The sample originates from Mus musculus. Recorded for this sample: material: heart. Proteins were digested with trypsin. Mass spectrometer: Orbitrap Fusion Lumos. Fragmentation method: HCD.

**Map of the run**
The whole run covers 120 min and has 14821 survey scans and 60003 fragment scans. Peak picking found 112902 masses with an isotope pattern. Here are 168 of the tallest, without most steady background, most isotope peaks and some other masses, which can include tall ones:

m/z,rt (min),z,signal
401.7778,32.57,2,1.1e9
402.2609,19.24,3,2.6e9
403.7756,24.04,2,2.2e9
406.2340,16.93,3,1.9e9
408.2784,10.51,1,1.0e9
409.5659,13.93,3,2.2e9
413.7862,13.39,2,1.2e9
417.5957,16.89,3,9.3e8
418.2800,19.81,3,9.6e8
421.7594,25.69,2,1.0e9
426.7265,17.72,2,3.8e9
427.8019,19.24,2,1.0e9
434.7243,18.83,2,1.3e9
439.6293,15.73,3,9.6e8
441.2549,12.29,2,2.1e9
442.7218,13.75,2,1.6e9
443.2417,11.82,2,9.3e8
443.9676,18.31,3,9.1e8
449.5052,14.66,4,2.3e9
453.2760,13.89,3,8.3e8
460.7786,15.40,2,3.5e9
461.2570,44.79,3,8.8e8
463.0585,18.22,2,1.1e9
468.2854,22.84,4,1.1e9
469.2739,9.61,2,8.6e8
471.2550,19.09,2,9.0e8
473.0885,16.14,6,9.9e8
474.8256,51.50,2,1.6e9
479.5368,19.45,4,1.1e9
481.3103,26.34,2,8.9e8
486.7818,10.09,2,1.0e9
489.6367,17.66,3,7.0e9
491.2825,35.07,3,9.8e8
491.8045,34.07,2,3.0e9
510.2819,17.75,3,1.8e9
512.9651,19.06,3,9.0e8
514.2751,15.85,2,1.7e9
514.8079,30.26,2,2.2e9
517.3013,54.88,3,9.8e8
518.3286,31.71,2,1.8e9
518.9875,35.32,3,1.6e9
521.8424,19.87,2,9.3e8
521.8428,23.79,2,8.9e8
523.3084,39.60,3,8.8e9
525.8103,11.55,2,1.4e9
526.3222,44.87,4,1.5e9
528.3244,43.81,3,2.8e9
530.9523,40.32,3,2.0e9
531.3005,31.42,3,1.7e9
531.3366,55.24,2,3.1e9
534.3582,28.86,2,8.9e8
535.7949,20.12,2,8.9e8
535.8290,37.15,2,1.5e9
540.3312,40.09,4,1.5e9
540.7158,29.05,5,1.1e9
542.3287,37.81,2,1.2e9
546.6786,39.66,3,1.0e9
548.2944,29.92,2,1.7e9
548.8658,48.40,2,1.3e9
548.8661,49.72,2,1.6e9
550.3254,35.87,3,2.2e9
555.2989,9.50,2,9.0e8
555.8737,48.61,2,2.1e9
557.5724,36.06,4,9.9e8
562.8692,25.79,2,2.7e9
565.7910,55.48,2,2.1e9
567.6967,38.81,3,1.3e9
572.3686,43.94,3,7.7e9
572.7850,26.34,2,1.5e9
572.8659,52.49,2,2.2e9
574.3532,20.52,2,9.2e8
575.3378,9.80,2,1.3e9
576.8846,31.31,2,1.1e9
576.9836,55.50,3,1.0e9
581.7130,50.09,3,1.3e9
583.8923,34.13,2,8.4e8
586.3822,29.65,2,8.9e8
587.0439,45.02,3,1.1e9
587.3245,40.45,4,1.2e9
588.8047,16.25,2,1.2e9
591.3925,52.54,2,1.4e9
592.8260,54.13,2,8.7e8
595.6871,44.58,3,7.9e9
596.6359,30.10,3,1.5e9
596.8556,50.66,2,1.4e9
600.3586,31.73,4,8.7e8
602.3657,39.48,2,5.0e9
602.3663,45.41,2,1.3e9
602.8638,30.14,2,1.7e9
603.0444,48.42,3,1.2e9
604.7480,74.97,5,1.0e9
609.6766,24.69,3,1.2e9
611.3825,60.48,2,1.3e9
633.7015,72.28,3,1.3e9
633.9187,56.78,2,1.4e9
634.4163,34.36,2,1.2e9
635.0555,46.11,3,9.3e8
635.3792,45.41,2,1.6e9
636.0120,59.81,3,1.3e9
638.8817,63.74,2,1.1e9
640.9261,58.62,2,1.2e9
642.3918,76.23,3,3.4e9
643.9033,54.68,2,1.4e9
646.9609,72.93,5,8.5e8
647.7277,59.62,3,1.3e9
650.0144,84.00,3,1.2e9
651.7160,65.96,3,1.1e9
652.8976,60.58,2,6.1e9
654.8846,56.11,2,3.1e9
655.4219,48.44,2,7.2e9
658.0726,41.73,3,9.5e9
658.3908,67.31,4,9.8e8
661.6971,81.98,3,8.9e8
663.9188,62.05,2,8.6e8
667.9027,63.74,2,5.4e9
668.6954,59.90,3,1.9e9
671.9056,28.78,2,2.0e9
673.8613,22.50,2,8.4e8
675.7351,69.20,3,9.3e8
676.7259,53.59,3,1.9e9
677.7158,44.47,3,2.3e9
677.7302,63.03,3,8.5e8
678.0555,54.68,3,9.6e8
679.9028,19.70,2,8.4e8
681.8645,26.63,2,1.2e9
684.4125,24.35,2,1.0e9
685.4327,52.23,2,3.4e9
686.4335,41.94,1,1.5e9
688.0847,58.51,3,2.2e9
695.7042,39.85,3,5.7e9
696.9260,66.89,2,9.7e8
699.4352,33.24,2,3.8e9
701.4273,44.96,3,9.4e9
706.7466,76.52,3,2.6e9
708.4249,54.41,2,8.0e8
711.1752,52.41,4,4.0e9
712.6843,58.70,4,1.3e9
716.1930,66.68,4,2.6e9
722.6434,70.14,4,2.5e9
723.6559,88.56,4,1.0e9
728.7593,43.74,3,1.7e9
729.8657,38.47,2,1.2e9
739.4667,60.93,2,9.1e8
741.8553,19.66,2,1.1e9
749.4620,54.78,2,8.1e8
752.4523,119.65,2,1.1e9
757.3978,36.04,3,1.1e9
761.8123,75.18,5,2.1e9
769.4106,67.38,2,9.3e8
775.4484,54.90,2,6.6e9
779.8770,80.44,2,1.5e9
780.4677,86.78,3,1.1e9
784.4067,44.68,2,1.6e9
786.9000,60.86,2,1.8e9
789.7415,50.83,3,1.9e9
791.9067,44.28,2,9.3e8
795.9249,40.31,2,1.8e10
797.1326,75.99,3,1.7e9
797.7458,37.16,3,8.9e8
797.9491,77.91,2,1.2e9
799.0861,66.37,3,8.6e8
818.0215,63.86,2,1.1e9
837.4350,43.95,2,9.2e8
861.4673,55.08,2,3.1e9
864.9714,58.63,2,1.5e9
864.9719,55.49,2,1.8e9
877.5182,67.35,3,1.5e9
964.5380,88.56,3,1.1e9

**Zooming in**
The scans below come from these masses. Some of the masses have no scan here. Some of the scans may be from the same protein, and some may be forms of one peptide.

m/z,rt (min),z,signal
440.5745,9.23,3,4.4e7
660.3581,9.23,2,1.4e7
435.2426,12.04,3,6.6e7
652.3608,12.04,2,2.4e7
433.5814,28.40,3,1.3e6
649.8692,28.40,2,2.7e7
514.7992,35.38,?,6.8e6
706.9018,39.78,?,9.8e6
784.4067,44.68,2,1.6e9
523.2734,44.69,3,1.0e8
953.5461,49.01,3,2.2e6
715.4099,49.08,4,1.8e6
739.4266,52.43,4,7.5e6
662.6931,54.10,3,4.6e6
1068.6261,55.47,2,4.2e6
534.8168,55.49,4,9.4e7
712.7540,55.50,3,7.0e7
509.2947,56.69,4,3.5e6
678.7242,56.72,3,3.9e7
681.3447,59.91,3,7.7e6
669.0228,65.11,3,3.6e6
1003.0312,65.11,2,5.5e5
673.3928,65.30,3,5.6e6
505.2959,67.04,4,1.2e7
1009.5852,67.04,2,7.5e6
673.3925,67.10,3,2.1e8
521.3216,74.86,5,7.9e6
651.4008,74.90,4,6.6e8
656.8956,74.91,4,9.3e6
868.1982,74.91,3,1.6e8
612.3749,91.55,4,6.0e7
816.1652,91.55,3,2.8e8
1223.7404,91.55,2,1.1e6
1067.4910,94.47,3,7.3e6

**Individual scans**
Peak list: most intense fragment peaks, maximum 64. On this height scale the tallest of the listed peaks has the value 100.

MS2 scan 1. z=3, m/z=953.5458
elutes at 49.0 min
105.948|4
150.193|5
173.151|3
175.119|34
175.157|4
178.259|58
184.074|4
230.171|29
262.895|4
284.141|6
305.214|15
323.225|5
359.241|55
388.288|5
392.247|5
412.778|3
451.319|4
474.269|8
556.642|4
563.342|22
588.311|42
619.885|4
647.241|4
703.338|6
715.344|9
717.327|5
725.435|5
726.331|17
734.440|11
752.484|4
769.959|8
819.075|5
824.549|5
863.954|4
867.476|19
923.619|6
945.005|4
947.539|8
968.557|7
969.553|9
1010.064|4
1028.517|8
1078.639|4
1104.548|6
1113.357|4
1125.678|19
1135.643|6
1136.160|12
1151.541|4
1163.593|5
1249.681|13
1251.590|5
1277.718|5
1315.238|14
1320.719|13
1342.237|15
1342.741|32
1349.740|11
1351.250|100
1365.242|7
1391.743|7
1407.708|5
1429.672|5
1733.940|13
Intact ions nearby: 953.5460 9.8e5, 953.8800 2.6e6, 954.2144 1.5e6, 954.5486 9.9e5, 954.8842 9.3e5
Best hit: [TMTpro]-SK[TMTpro]VSDLTQAANK[TMTpro]N[Deamidated]NDALR
Est. probability: 98%
From: Desmin (Des, P31001)
Fragment ions:
  175.119 y1
  359.241 y3
  474.269 y4
  588.311 y5
  703.338 y6
  1135.643 y7
  1249.681 y8
  1320.719 y9
  1733.940 y13
  867.476 y13(2+)
  392.247 b1
  824.549 b2
  412.778 b2(2+)
  923.619 b3
  1125.678 b5
  563.342 b5(2+)
  619.885 b6(2+)
  734.440 b8(2+)
  769.959 b9(2+)
  1078.639 b12(2+)
  1136.160 b13(2+)
  725.435 b8-H2O(2+)
  947.539 p-H2O(3+)
  305.214 intact tag

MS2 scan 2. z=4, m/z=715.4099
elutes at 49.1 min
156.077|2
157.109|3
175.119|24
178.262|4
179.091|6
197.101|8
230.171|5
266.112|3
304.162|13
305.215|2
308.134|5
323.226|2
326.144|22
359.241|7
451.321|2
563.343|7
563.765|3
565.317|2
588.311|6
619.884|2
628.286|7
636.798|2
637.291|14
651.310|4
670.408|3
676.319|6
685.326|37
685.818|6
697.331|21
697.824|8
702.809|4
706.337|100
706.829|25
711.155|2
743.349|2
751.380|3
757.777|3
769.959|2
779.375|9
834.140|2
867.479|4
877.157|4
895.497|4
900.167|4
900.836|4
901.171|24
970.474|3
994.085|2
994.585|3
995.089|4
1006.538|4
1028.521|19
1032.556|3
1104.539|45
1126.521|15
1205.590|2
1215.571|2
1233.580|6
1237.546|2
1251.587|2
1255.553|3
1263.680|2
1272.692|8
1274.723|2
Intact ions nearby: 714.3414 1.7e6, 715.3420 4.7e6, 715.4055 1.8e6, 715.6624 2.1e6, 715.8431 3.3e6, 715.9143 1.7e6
Best hit: [TMTpro]-SK[TMTpro]VSDLTQAANK[TMTpro]N[Deamidated]NDALR
Est. probability: 45%
Close rivals: [TMTpro]-SK[TMTpro]VSDLTQAAN[Deamidated]K[TMTpro]NNDALR, probability 20%
These differ only in where the modification sits.
From: Desmin (Des, P31001), if the peptide is right
Fragment ions (top candidate):
  175.119 y1
  359.241 y3
  588.311 y5
  867.479 y13(2+)
  563.343 b5(2+)
  619.884 b6(2+)
  670.408 b7(2+)
  769.959 b9(2+)
  757.777 b13(3+)
  834.140 b15(3+)
  157.109 y1-H2O
  685.326 y6-H2O
  711.155 p-NH3(4+)
  305.215 intact tag

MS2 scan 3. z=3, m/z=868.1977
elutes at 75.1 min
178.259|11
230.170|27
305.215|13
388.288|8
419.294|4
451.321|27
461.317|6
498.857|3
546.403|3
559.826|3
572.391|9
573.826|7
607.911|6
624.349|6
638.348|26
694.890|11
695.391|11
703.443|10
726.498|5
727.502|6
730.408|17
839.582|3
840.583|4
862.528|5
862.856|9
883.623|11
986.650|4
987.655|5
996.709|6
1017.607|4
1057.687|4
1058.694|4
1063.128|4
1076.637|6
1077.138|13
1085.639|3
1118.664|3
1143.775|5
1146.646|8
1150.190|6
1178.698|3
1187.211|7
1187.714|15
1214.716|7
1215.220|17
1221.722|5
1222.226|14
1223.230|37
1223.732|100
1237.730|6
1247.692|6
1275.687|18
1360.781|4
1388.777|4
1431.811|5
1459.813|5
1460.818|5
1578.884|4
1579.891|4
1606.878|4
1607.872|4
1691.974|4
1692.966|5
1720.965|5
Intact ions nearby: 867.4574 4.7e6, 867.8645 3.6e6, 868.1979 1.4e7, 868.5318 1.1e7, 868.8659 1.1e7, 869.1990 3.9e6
Best hit: [TMTpro]-RIESLNEEIAFLK[TMTpro]K[TMTpro]
Est. probability: 99%
From: Desmin (Des, P31001)
Fragment ions:
  451.321 y1
  883.623 y2
  996.709 y3
  498.857 y3(2+)
  1143.775 y4
  572.391 y4(2+)
  607.911 y5(2+)
  461.317 b1
  703.443 b3
  1017.607 b6
  1146.646 b7
  573.826 b7(2+)
  1275.687 b8
  638.348 b8(2+)
  1388.777 b9
  694.890 b9(2+)
  1459.813 b10
  730.408 b10(2+)
  1606.878 b11
  1076.637 b13(2+)
  1063.128 y13-NH3(2+)
  546.403 a2
  1247.692 a8
  1360.781 a9
  1431.811 a10
  1578.884 a11
  862.528 p-NH3(3+)
  305.215 intact tag
  695.391 b9(2+)+i
  862.856 p-NH3(3+)+i
  1077.138 b13(2+)+i
  1460.818 b10+i
  1579.891 a11+i
  1607.872 b11+i

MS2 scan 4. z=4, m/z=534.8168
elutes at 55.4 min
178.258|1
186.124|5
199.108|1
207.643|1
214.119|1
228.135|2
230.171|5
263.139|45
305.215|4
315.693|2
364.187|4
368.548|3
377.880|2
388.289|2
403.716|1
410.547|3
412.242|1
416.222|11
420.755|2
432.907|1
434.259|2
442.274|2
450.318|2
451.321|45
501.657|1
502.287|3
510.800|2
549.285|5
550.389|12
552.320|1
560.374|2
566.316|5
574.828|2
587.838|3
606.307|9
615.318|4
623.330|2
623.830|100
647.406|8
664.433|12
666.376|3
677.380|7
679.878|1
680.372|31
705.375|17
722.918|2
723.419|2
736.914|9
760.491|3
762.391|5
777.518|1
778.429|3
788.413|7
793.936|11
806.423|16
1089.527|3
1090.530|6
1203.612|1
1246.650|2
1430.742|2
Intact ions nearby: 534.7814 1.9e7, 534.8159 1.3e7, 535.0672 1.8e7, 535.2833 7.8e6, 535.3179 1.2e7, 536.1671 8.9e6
Best hit: [TMTpro]-HLREYQDLLNVK[TMTpro]
Est. probability: 99%
From: Desmin (Des, P31001) (or a close relative)
Fragment ions:
  451.321 y1
  550.389 y2
  664.433 y3
  777.518 y4
  442.274 b1
  420.755 b4(2+)
  502.287 b5(2+)
  566.316 b6(2+)
  377.880 b6(3+)
  1246.650 b7
  623.830 b7(2+)
  416.222 b7(3+)
  680.372 b8(2+)
  736.914 b9(2+)
  793.936 b10(2+)
  647.406 y3-NH3
  760.491 y4-NH3
  412.242 b4-NH3(2+)
  615.318 b7-NH3(2+)
  186.124 NV-CO internal
  214.119 NV internal
  228.135 LN internal
  305.215 intact tag

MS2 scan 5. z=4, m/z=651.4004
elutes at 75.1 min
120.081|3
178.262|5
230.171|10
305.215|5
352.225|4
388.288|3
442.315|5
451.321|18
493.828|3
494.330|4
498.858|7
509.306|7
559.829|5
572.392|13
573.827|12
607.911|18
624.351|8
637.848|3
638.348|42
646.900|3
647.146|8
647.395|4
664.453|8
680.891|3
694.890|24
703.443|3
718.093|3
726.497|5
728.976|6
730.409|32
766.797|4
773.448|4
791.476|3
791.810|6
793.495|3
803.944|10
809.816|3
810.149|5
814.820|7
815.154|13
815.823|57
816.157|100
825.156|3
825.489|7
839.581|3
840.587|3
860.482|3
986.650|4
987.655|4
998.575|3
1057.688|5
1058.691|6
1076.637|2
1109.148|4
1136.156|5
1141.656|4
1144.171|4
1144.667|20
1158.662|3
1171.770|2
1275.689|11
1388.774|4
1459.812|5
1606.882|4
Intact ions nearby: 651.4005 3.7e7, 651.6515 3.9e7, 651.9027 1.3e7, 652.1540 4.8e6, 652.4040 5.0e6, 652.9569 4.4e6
The same neutral mass as scan 3, in a different charge state and at about the same time. Shared peaks include that scan's b10, b10(2+), b11, b13(2+), y1, y3(2+), y4(2+) and y5(2+).
Best hit: [TMTpro]-RIESLNEEIAFLK[TMTpro]K[TMTpro]
Est. probability: 99%
From: Desmin (Des, P31001)
Fragment ions:
  451.321 y1
  442.315 y2(2+)
  498.858 y3(2+)
  572.392 y4(2+)
  607.911 y5(2+)
  664.453 y6(2+)
  728.976 y7(2+)
  793.495 y8(2+)
  703.443 b3
  352.225 b3(2+)
  509.306 b6(2+)
  573.827 b7(2+)
  1275.689 b8
  638.348 b8(2+)
  1388.774 b9
  694.890 b9(2+)
  1459.812 b10
  730.409 b10(2+)
  1606.882 b11
  803.944 b11(2+)
  860.482 b12(2+)
  1076.637 b13(2+)
  718.093 b13(3+)
  773.448 b4-NH3
  646.900 p-H2O(4+)
  647.146 p-NH3(4+)
  120.081 Imm-F
  305.215 intact tag
  647.395 p-NH3(4+)+i

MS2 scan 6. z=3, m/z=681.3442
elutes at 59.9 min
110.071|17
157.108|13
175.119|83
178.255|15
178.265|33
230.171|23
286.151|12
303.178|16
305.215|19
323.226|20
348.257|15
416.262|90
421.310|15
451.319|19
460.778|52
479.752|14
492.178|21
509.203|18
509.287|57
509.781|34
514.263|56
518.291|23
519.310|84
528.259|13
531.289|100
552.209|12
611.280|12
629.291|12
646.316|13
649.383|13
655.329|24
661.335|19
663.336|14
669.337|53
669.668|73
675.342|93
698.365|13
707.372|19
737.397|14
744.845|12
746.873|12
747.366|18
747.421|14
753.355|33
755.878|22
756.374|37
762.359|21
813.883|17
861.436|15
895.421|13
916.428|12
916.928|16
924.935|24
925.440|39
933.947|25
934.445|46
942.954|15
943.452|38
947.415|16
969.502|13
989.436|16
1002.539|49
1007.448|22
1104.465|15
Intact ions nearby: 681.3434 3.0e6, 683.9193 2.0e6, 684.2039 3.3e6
Best hit: [TMTpro]-VDVERDNLIDDLQR with a calcium ion in place of two protons (+37.947 Da); the site is not settled
Est. probability: 90%
From: Desmin (Des, P31001)
Fragment ions:
  175.119 y1
  303.178 y2
  416.262 y3
  531.289 y4
  762.359 y12(2+)
  519.310 b2
  747.421 b4
  509.781 b6(2+)
  756.374 b10(2+)
  813.883 b11(2+)
  157.108 y1-H2O
  286.151 y2-NH3
  514.263 y4-NH3
  1007.448 y8-NH3
  753.355 y12-H2O(2+)
  747.366 b10-H2O(2+)
  675.342 p-H2O(3+)
  305.215 intact tag

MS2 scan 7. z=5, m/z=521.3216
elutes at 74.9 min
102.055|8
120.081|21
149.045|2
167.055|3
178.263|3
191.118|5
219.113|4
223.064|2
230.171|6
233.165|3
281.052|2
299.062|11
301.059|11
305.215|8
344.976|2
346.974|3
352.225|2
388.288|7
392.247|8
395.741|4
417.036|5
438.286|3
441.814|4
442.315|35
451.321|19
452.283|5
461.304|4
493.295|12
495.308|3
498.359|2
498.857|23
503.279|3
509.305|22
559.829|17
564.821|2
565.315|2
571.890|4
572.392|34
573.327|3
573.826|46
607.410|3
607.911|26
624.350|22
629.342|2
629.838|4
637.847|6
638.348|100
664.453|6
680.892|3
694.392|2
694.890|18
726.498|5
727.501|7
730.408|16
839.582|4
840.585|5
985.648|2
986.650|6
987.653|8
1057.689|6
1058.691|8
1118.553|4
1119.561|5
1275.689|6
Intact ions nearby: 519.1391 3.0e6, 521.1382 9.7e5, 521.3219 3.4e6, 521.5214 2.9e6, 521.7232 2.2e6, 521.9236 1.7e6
Same neutral mass as scan 3, in a different charge state and at about the same time. The peaks in common include scan 3's b8, b8(2+), b9(2+), b10(2+), y1, y3(2+), y4(2+) and y5(2+).
Best hit: [TMTpro]-RIESLNEEIAFLK[TMTpro]K[TMTpro]
Est. probability: 99%
From: Desmin (Des, P31001)
Fragment ions:
  451.321 y1
  442.315 y2(2+)
  498.857 y3(2+)
  572.392 y4(2+)
  607.911 y5(2+)
  664.453 y6(2+)
  352.225 b3(2+)
  395.741 b4(2+)
  452.283 b5(2+)
  509.305 b6(2+)
  573.826 b7(2+)
  1275.689 b8
  638.348 b8(2+)
  694.890 b9(2+)
  730.408 b10(2+)
  564.821 b7-H2O(2+)
  565.315 b7-NH3(2+)
  629.342 b8-H2O(2+)
  629.838 b8-NH3(2+)
  191.118 AF-CO internal
  219.113 AF internal
  102.055 Imm-E
  120.081 Imm-F
  305.215 intact tag

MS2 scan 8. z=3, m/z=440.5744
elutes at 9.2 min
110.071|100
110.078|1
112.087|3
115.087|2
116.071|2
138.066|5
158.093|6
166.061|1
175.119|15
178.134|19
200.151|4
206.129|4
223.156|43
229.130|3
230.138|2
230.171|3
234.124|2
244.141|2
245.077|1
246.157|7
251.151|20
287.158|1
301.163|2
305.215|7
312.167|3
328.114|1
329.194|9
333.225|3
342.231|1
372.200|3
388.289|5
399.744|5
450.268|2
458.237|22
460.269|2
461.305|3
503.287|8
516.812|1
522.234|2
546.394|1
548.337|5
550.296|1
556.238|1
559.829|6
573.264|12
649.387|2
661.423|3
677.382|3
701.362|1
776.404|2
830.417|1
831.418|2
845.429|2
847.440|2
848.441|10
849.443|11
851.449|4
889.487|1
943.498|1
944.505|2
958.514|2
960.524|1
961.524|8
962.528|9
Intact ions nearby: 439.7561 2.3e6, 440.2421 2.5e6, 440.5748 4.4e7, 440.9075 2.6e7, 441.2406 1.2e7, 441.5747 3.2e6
Best hit: HLK[TMTpro]DEM[Oxidation]AR
Est. probability: 98%
From: Desmin (Des, P31001)
Fragment ions:
  175.119 y1
  246.157 y2
  522.234 y4
  251.151 b2
  342.231 b3(2+)
  399.744 b4(2+)
  158.093 y1-NH3
  229.130 y2-NH3
  329.194 y3-CH4SO
  458.237 y4-CH4SO
  573.264 y5-CH4SO
  333.225 b3-H2O(2+)
  223.156 a2
  245.077 DE internal
  546.394 LK[TMTpro] internal
  548.337 K[TMTpro]D internal
  661.423 LK[TMTpro]D internal
  677.382 K[TMTpro]DE internal
  110.071 Imm-H
  112.087 Imm-R-NH3
  305.215 intact tag

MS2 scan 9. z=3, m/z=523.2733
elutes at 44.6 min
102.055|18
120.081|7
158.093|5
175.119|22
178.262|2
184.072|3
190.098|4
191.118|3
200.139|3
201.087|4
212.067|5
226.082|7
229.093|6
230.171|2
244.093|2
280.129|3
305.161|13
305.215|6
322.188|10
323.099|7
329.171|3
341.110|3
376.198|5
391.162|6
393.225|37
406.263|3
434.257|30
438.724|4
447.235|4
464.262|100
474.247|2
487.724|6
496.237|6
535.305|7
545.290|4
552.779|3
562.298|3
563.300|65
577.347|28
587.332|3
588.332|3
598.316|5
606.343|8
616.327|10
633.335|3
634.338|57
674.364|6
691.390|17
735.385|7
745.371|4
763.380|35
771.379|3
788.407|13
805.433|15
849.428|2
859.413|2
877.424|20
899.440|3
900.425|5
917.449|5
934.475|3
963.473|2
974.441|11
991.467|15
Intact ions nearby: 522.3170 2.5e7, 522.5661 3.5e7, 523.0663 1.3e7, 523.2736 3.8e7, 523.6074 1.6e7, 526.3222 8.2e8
Best hit: [TMTpro]-EEAENNLAAFR
Est. probability: 99%
From: Desmin (Des, P31001)
Fragment ions:
  175.119 y1
  322.188 y2
  393.225 y3
  464.262 y4
  577.347 y5
  691.390 y6
  805.433 y7
  934.475 y8
  434.257 b1
  563.300 b2
  634.338 b3
  763.380 b4
  877.424 b5
  991.467 b6
  158.093 y1-NH3
  305.161 y2-NH3
  376.198 y3-NH3
  447.235 y4-NH3
  674.364 y6-NH3
  788.407 y7-NH3
  917.449 y8-NH3
  545.290 b2-H2O
  616.327 b3-H2O
  745.371 b4-H2O
  859.413 b5-H2O
  974.441 b6-NH3
  406.263 a1
  535.305 a2
  606.343 a3
  735.385 a4
  849.428 a5
  963.473 a6
  201.087 EA internal
  226.082 EN-H2O internal
  229.093 NN internal
  244.093 EN internal
  102.055 Imm-E
  120.081 Imm-F
  305.215 intact tag

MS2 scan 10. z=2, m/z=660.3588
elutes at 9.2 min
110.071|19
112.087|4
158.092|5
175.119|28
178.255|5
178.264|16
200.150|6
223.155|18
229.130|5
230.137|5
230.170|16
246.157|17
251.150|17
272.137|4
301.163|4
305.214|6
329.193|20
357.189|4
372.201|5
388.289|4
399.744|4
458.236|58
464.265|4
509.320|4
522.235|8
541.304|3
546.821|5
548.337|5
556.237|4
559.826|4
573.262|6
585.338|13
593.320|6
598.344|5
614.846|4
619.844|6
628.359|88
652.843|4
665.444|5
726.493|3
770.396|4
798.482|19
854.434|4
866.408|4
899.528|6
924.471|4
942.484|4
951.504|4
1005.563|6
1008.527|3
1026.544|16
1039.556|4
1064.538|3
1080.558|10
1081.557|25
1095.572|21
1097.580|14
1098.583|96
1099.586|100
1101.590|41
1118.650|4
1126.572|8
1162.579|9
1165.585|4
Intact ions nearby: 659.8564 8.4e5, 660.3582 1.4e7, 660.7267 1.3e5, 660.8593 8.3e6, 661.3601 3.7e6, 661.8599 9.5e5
The same neutral mass as scan 8, in a different charge state and at about the same time. Recurring here: scan 8's b2, b4(2+), y1, y2 and y4.
Best hit: HLK[TMTpro]DEM[Oxidation]AR
Est. probability: 99%
From: Desmin (Des, P31001)
Fragment ions:
  175.119 y1
  246.157 y2
  522.235 y4
  251.150 b2
  798.482 b4
  399.744 b4(2+)
  464.265 b5(2+)
  158.092 y1-NH3
  229.130 y2-NH3
  329.193 y3-CH4SO
  458.236 y4-CH4SO
  573.262 y5-CH4SO
  1005.563 y6-CH4SO
  1118.650 y7-CH4SO
  665.444 b3-H2O
  223.155 a2
  628.359 p-CH4SO(2+)
  110.071 Imm-H
  112.087 Imm-R-NH3
  305.214 intact tag

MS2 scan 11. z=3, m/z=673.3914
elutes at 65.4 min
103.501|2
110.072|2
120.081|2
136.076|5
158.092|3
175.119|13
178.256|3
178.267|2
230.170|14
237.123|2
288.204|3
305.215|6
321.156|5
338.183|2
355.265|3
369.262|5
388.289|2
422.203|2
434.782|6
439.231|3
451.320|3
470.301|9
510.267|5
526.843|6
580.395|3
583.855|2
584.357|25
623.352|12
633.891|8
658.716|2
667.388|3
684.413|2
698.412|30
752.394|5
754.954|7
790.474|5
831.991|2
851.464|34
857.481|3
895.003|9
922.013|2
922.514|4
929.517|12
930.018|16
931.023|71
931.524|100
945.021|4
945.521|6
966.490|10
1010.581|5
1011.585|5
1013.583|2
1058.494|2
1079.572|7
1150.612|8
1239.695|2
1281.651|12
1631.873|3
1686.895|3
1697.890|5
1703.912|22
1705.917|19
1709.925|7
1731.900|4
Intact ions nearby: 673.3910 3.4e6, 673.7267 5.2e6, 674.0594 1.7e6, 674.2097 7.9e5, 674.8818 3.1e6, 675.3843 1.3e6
Best hit: [TMTpro]-K[TMTpro]MALDVEIATYR
Est. probability: 99%
From: Desmin (Des, P31001)
Fragment ions:
  175.119 y1
  338.183 y2
  439.231 y3
  510.267 y4
  623.352 y5
  752.394 y6
  851.464 y7
  966.490 y8
  1079.572 y9
  1150.612 y10
  1281.651 y11
  369.262 b1(2+)
  434.782 b2(2+)
  470.301 b3(2+)
  526.843 b4(2+)
  584.357 b5(2+)
  633.891 b6(2+)
  698.412 b7(2+)
  754.954 b8(2+)
  790.474 b9(2+)
  158.092 y1-NH3
  321.156 y2-NH3
  422.203 y3-NH3
  831.991 b10-H2O(2+)
  667.388 p-H2O(3+)
  136.076 Imm-Y
  305.215 intact tag

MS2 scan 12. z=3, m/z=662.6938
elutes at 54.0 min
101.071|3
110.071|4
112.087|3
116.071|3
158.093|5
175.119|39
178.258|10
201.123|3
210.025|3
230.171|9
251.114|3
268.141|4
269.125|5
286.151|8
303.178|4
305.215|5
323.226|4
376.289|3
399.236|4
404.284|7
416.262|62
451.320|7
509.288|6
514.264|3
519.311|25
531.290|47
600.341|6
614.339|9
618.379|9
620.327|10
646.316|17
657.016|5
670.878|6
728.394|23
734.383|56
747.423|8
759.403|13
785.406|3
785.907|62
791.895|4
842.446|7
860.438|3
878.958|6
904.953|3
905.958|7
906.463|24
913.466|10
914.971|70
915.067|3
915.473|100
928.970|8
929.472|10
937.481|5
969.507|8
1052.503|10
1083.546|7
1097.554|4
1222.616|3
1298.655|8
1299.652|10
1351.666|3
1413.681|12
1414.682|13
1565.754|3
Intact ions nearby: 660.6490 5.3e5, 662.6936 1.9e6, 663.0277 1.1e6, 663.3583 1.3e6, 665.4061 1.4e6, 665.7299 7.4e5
Compared with scan 6, the neutral mass is about 55.95 Da lighter. The peaks in common include scan 6's b2, b4, y1, y2, y3 and y4. Shifted by that mass, divided by the ion's charge: that scan's b10(2+) to 728.394, b11(2+) to 785.907, y12(2+) to 734.383.
Best hit: [TMTpro]-VDVERD[Dehydrated]NLIDDLQR
Est. probability: 90%
From: Desmin (Des, P31001)
Fragment ions:
  175.119 y1
  303.178 y2
  416.262 y3
  531.290 y4
  646.316 y5
  759.403 y6
  1083.546 y9
  620.327 y10(2+)
  734.383 y12(2+)
  791.895 y13(2+)
  404.284 b1
  519.311 b2
  618.379 b3
  747.423 b4
  614.339 b8(2+)
  670.878 b9(2+)
  728.394 b10(2+)
  785.907 b11(2+)
  842.446 b12(2+)
  158.093 y1-NH3
  286.151 y2-NH3
  399.236 y3-NH3
  514.264 y4-NH3
  969.507 y8-NH3
  1222.616 y10-NH3
  1351.666 y11-NH3
  1565.754 y13-NH3
  1097.554 b7-NH3
  376.289 a1
  657.016 p-NH3(3+)
  101.071 Imm-Q
  112.087 Imm-R-NH3
  305.215 intact tag

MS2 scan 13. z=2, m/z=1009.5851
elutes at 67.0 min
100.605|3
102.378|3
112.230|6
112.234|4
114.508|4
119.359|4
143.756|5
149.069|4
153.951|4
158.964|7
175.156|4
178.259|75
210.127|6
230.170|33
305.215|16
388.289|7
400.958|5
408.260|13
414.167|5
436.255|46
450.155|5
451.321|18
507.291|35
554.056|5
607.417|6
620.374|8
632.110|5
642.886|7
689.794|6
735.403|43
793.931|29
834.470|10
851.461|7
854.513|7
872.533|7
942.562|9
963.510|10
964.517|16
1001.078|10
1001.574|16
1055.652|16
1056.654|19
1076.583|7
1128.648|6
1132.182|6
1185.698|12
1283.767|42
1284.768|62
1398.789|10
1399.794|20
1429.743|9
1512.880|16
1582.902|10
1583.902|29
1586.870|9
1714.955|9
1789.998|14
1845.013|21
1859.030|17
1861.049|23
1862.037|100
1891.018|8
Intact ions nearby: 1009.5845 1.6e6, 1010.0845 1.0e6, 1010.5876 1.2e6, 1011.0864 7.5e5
Best hit: [TMTpro]-MALDVEIATYRK[TMTpro]
Est. probability: 99%
From: Desmin (Des, P31001)
Fragment ions:
  451.321 y1
  607.417 y2
  942.562 y5
  1055.652 y6
  1283.767 y8
  1398.789 y9
  1582.902 y11
  436.255 b1
  507.291 b2
  620.374 b3
  735.403 b4
  834.470 b5
  963.510 b6
  1076.583 b7
  854.513 y4-NH3
  408.260 a1
  1001.078 p-NH3(2+)
  305.215 intact tag
  1001.574 p-NH3(2+)+i
  1056.654 y6+i
  1284.768 y8+i

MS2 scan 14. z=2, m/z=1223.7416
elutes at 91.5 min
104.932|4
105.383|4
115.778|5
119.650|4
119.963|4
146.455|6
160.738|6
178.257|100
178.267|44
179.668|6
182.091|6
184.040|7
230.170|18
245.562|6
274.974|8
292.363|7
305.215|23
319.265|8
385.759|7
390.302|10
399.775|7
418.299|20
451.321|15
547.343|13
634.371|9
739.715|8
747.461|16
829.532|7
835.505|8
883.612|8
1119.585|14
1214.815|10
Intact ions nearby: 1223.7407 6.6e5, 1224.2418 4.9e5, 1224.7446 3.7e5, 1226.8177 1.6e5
Against scan 3, the neutral mass is about 156.10 Da lighter. Recurring here: that scan's y1 and y2. Moved by the same mass: that scan's b3 to 547.343 (b2 here), b8 to 1119.585 (b7 here).
Best hit: [TMTpro]-IESLNEEIAFLK[TMTpro]K[TMTpro]
Est. probability: 99%
From: Desmin (Des, P31001)
Fragment ions:
  451.321 y1
  883.612 y2
  1214.815 y5
  418.299 b1
  547.343 b2
  634.371 b3
  747.461 b4
  1119.585 b7
  390.302 a1
  305.215 intact tag

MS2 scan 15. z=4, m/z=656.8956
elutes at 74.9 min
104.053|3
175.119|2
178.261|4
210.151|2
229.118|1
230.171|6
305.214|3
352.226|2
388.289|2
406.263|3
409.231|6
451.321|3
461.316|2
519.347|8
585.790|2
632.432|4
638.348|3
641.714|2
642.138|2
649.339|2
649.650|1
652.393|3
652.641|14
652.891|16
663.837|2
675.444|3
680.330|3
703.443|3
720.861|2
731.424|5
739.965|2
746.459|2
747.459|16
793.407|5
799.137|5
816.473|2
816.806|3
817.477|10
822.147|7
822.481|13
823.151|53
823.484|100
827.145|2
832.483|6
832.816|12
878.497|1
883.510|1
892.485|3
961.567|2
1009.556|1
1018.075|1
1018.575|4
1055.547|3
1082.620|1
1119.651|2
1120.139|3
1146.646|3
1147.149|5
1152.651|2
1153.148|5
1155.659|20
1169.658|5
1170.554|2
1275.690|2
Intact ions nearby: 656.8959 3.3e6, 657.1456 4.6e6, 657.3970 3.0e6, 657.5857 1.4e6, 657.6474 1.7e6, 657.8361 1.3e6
Best hit: [TMTpro]-RIESLNEEIAFLK[TMTpro]K[TMTpro], carrying a sodium ion in place of a proton (+21.982 Da) at an undetermined site
Est. probability: 35%
From: Desmin (Des, P31001), if the peptide is right
Fragment ions:
  451.321 y1
  739.965 y7(2+)
  961.567 y11(2+)
  1082.620 y13(2+)
  461.316 b1
  703.443 b3
  352.226 b3(2+)
  1146.646 b7
  649.339 b8(2+)
  675.444 a3
  652.393 p-H2O(4+)
  652.641 p-NH3(4+)
  305.214 intact tag
  652.891 p-NH3(4+)+i

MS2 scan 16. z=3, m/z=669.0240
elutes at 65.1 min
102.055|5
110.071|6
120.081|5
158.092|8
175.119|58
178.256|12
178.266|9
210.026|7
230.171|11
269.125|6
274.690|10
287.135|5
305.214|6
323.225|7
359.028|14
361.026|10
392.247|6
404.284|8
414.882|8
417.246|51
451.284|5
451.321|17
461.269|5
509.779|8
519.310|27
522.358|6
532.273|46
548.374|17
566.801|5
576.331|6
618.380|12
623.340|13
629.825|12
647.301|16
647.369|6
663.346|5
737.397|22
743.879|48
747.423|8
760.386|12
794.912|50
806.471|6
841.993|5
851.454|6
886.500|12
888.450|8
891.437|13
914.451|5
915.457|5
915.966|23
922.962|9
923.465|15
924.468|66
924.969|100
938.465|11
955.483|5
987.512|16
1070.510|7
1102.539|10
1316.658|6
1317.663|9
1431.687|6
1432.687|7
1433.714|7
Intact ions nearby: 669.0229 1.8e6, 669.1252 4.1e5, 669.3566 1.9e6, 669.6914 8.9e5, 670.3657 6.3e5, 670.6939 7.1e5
Compared with scan 12, this peptide measures about 18.99 Da heavier. Shared peaks include that scan's b1, b2, b3, b4 and y1. Shifted by that mass, divided by the ion's charge: scan 12's y9 to 1102.539, y10(2+) to 629.825, y12(2+) to 743.879.
Best hit: [TMTpro]-VDVERDNLIDDLQ[Deamidated]R
Est. probability: 99%
From: Desmin (Des, P31001)
Fragment ions:
  175.119 y1
  417.246 y3
  532.273 y4
  647.301 y5
  760.386 y6
  987.512 y8
  1102.539 y9
  629.825 y10(2+)
  743.879 y12(2+)
  404.284 b1
  519.310 b2
  618.380 b3
  747.423 b4
  509.779 b6(2+)
  566.801 b7(2+)
  623.340 b8(2+)
  737.397 b10(2+)
  794.912 b11(2+)
  851.454 b12(2+)
  158.092 y1-NH3
  287.135 y2-NH3
  886.500 b5-NH3
  663.346 p-NH3(3+)
  102.055 Imm-E
  305.214 intact tag

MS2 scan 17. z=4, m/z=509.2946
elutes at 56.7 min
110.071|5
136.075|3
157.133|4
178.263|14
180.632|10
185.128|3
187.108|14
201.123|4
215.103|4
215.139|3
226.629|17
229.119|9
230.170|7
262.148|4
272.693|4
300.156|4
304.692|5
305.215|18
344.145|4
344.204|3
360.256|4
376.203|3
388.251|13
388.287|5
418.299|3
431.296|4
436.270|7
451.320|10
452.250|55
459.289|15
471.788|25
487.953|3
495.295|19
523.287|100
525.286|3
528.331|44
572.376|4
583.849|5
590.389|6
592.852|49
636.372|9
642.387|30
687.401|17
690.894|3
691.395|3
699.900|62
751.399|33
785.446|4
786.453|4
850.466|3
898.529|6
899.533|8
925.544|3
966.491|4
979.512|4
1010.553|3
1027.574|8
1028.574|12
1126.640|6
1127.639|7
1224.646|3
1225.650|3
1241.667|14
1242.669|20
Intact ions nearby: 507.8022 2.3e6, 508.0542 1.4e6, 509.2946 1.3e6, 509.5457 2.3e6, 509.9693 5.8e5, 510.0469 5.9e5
Against scan 13, the neutral mass is about 15.99 Da heavier. Shared peaks include that scan's y1. Shifted by that mass: scan 13's b1 to 452.250, b2 to 523.287, b3 to 636.372, b4 to 751.399, b5 to 850.466.
Best hit: [TMTpro]-M[Oxidation]ALDVEIATYRK[TMTpro]
Est. probability: 99%
From: Desmin (Des, P31001)
Fragment ions:
  451.320 y1
  436.270 y4(2+)
  471.788 y5(2+)
  528.331 y6(2+)
  592.852 y7(2+)
  642.387 y8(2+)
  699.900 y9(2+)
  452.250 b1
  523.287 b2
  636.372 b3
  751.399 b4
  850.466 b5
  979.512 b6
  590.389 y2-NH3
  925.544 y5-NH3
  583.849 y7-H2O(2+)
  690.894 y9-H2O(2+)
  459.289 b2-CH4SO
  572.376 b3-CH4SO
  687.401 b4-CH4SO
  495.295 a2
  157.133 AL-CO internal
  185.128 AL internal
  187.108 DV-CO internal
  201.123 LD-CO internal
  215.103 DV internal
  229.119 LD internal
  300.156 ALD internal
  344.145 DVE internal
  136.075 Imm-Y
  305.215 intact tag
  691.395 y9-H2O(2+)+i

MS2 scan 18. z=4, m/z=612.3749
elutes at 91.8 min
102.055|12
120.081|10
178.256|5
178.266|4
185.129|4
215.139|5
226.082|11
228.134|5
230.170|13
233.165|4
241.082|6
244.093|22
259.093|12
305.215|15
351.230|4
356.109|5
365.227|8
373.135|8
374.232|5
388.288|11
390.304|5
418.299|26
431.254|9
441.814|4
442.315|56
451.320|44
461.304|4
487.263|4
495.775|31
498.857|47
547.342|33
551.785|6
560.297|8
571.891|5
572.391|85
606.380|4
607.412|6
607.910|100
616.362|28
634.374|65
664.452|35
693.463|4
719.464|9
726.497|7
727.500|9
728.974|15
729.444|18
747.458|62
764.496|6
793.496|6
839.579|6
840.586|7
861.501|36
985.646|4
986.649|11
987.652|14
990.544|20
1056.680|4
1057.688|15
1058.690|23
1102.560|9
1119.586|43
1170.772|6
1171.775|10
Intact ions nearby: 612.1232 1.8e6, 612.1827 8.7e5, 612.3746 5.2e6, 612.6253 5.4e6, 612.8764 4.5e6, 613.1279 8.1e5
The same neutral mass as scan 14, in a different charge state and at about the same time. Shared peaks include scan 14's b1, b2, b3, b4, b7 and y1.
Best hit: [TMTpro]-IESLNEEIAFLK[TMTpro]K[TMTpro]
Est. probability: 99%
From: Desmin (Des, P31001)
Fragment ions:
  451.320 y1
  442.315 y2(2+)
  498.857 y3(2+)
  572.391 y4(2+)
  607.910 y5(2+)
  664.452 y6(2+)
  728.974 y7(2+)
  793.496 y8(2+)
  418.299 b1
  547.342 b2
  634.374 b3
  747.458 b4
  861.501 b5
  990.544 b6
  1119.586 b7
  616.362 b3-H2O
  729.444 b4-H2O
  1102.560 b7-NH3
  390.304 a1
  606.380 a3
  719.464 a4
  185.129 IA internal
  226.082 NE-H2O internal
  228.134 LN internal
  241.082 EE-H2O internal
  244.093 NE internal
  259.093 EE internal
  373.135 NEE internal
  693.463 FLK[TMTpro] internal
  764.496 AFLK[TMTpro] internal
  102.055 Imm-E
  120.081 Imm-F
  305.215 intact tag

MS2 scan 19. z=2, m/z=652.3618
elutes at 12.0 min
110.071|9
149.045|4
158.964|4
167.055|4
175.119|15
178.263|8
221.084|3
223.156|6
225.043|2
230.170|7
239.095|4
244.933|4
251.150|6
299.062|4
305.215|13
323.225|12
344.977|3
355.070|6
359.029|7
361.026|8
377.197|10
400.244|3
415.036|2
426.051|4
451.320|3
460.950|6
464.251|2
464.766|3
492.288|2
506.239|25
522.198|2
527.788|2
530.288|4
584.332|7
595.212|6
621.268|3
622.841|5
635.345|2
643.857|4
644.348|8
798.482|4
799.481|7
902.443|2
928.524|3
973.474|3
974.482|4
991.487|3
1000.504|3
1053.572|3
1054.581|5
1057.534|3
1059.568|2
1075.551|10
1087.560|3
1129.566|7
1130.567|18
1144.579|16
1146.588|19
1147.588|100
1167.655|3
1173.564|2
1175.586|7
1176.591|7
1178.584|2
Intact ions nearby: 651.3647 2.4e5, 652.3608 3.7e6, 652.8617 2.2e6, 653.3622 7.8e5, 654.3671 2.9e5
Compared with scan 8, the neutral mass is about 15.99 Da lighter. The peaks in common include scan 8's b2 and y1. Moved by the same mass: that scan's y4 to 506.239.
Best hit: HLK[TMTpro]DEMAR
Est. probability: 99%
From: Desmin (Des, P31001)
Fragment ions:
  175.119 y1
  377.197 y3
  506.239 y4
  621.268 y5
  1053.572 y6
  251.150 b2
  798.482 b4
  223.156 a2
  110.071 Imm-H
  305.215 intact tag

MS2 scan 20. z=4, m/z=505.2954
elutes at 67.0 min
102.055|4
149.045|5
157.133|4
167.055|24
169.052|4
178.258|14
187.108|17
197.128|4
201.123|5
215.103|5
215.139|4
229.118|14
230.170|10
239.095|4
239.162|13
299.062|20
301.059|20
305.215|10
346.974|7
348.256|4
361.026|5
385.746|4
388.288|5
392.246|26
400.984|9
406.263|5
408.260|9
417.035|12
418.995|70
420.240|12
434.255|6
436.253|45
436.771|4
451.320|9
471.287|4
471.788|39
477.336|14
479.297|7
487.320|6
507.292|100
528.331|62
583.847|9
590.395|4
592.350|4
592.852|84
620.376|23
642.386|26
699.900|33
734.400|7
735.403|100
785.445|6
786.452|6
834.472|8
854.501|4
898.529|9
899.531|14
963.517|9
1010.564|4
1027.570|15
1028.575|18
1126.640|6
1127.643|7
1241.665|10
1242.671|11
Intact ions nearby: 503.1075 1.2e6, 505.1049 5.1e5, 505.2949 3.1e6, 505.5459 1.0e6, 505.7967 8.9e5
The same neutral mass as scan 13, at another charge and at about the same time. Shared peaks include that scan's b1, b2, b3, b4, b5, b6 and y1.
Best hit: [TMTpro]-MALDVEIATYRK[TMTpro]
Est. probability: 99%
From: Desmin (Des, P31001)
Fragment ions:
  451.320 y1
  385.746 y3(2+)
  471.788 y5(2+)
  528.331 y6(2+)
  592.852 y7(2+)
  642.386 y8(2+)
  699.900 y9(2+)
  436.253 b1
  507.292 b2
  620.376 b3
  735.403 b4
  834.472 b5
  963.517 b6
  590.395 y2-NH3
  854.501 y4-NH3
  583.847 y7-H2O(2+)
  408.260 a1
  479.297 a2
  187.108 DV-CO internal
  201.123 LD-CO internal
  215.103 DV internal
  229.118 LD internal
  102.055 Imm-E
  305.215 intact tag

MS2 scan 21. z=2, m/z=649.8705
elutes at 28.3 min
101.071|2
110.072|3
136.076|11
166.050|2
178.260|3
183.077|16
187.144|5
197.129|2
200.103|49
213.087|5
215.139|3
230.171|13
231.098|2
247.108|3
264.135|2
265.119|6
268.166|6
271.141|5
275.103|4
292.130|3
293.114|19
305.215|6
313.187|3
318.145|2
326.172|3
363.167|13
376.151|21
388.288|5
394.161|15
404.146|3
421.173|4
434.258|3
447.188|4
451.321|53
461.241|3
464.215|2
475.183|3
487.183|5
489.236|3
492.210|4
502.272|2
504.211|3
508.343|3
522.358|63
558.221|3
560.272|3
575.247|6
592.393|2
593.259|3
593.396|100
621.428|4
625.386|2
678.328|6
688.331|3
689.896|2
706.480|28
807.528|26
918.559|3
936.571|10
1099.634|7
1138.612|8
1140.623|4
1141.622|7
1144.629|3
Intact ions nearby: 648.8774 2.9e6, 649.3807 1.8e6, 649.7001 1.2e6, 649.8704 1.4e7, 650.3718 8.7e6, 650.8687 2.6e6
Best hit: AQYETIAAK[TMTpro]
Est. probability: 99%
From: Desmin (Des, P31001)
Fragment ions:
  451.321 y1
  522.358 y2
  593.396 y3
  706.480 y4
  807.528 y5
  936.571 y6
  1099.634 y7
  200.103 b2
  363.167 b3
  492.210 b4
  593.259 b5
  918.559 y6-H2O
  183.077 b2-NH3
  475.183 b4-NH3
  575.247 b5-H2O
  688.331 b6-H2O
  464.215 a4
  187.144 TI-CO internal
  197.129 TI-H2O internal
  213.087 ET-H2O internal
  215.139 TI internal
  231.098 ET internal
  264.135 QY-CO internal
  265.119 YE-CO internal
  275.103 YE-H2O internal
  292.130 QY internal
  293.114 YE internal
  376.151 YET-H2O internal
  394.161 YET internal
  421.173 QYE internal
  101.071 Imm-Q
  136.076 Imm-Y
  305.215 intact tag

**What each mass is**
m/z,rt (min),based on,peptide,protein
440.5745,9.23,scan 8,HLK[TMTpro]DEM[Oxidation]AR,Des
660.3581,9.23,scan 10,HLK[TMTpro]DEM[Oxidation]AR,Des
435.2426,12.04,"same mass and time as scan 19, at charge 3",HLK[TMTpro]DEMAR,Des
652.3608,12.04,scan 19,HLK[TMTpro]DEMAR,Des
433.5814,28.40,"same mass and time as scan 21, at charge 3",AQYETIAAK[TMTpro],Des
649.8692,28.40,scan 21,AQYETIAAK[TMTpro],Des
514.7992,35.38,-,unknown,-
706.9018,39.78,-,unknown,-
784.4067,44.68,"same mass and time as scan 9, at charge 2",[TMTpro]-EEAENNLAAFR,Des
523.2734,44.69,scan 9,[TMTpro]-EEAENNLAAFR,Des
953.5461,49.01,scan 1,[TMTpro]-SK[TMTpro]VSDLTQAANK[TMTpro]N[Deamidated]NDALR,Des
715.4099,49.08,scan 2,[TMTpro]-SK[TMTpro]VSDLTQAANK[TMTpro]N[Deamidated]NDALR (only a guess),"Des, if the peptide is right"
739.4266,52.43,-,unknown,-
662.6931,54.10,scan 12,[TMTpro]-VDVERD[Dehydrated]NLIDDLQR,Des
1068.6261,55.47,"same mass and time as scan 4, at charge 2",[TMTpro]-HLREYQDLLNVK[TMTpro],Des (or a close relative)
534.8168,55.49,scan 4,[TMTpro]-HLREYQDLLNVK[TMTpro],Des (or a close relative)
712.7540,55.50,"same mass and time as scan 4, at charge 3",[TMTpro]-HLREYQDLLNVK[TMTpro],Des (or a close relative)
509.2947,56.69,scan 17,[TMTpro]-M[Oxidation]ALDVEIATYRK[TMTpro],Des
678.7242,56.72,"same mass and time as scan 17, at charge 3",[TMTpro]-M[Oxidation]ALDVEIATYRK[TMTpro],Des
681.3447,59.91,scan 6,[TMTpro]-VDVERDNLIDDLQR + a calcium ion in place of two protons (+37.947 Da) (site open),Des
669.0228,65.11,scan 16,[TMTpro]-VDVERDNLIDDLQ[Deamidated]R,Des
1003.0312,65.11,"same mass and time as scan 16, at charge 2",[TMTpro]-VDVERDNLIDDLQ[Deamidated]R,Des
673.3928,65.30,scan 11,[TMTpro]-K[TMTpro]MALDVEIATYR,Des
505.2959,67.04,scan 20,[TMTpro]-MALDVEIATYRK[TMTpro],Des
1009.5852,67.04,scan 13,[TMTpro]-MALDVEIATYRK[TMTpro],Des
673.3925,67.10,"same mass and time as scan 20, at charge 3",[TMTpro]-MALDVEIATYRK[TMTpro],Des
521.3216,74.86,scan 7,[TMTpro]-RIESLNEEIAFLK[TMTpro]K[TMTpro],Des
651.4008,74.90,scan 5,[TMTpro]-RIESLNEEIAFLK[TMTpro]K[TMTpro],Des
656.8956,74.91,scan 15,[TMTpro]-RIESLNEEIAFLK[TMTpro]K[TMTpro] with a sodium ion in place of a proton (+21.982 Da); the site is not settled (only a guess),"Des, if the peptide is right"
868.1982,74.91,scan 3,[TMTpro]-RIESLNEEIAFLK[TMTpro]K[TMTpro],Des
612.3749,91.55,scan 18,[TMTpro]-IESLNEEIAFLK[TMTpro]K[TMTpro],Des
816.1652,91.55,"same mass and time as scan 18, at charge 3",[TMTpro]-IESLNEEIAFLK[TMTpro]K[TMTpro],Des
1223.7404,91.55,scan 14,[TMTpro]-IESLNEEIAFLK[TMTpro]K[TMTpro],Des
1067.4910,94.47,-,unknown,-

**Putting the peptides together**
- Scans 1, 3, 4, 5, 6, 7, 8, 9, 10, 11, 12, 13, 14, 16, 17, 18, 19, 20 and 21: 10 peptides of Desmin (Des, P31001). These scans cover residues 175-188, 201-211, 227-240, 278-286, 297-314 and 375-406 of its 469 residues. 1 of the peptides could also come from a close relative. Scans 2 and 15 may belong here too.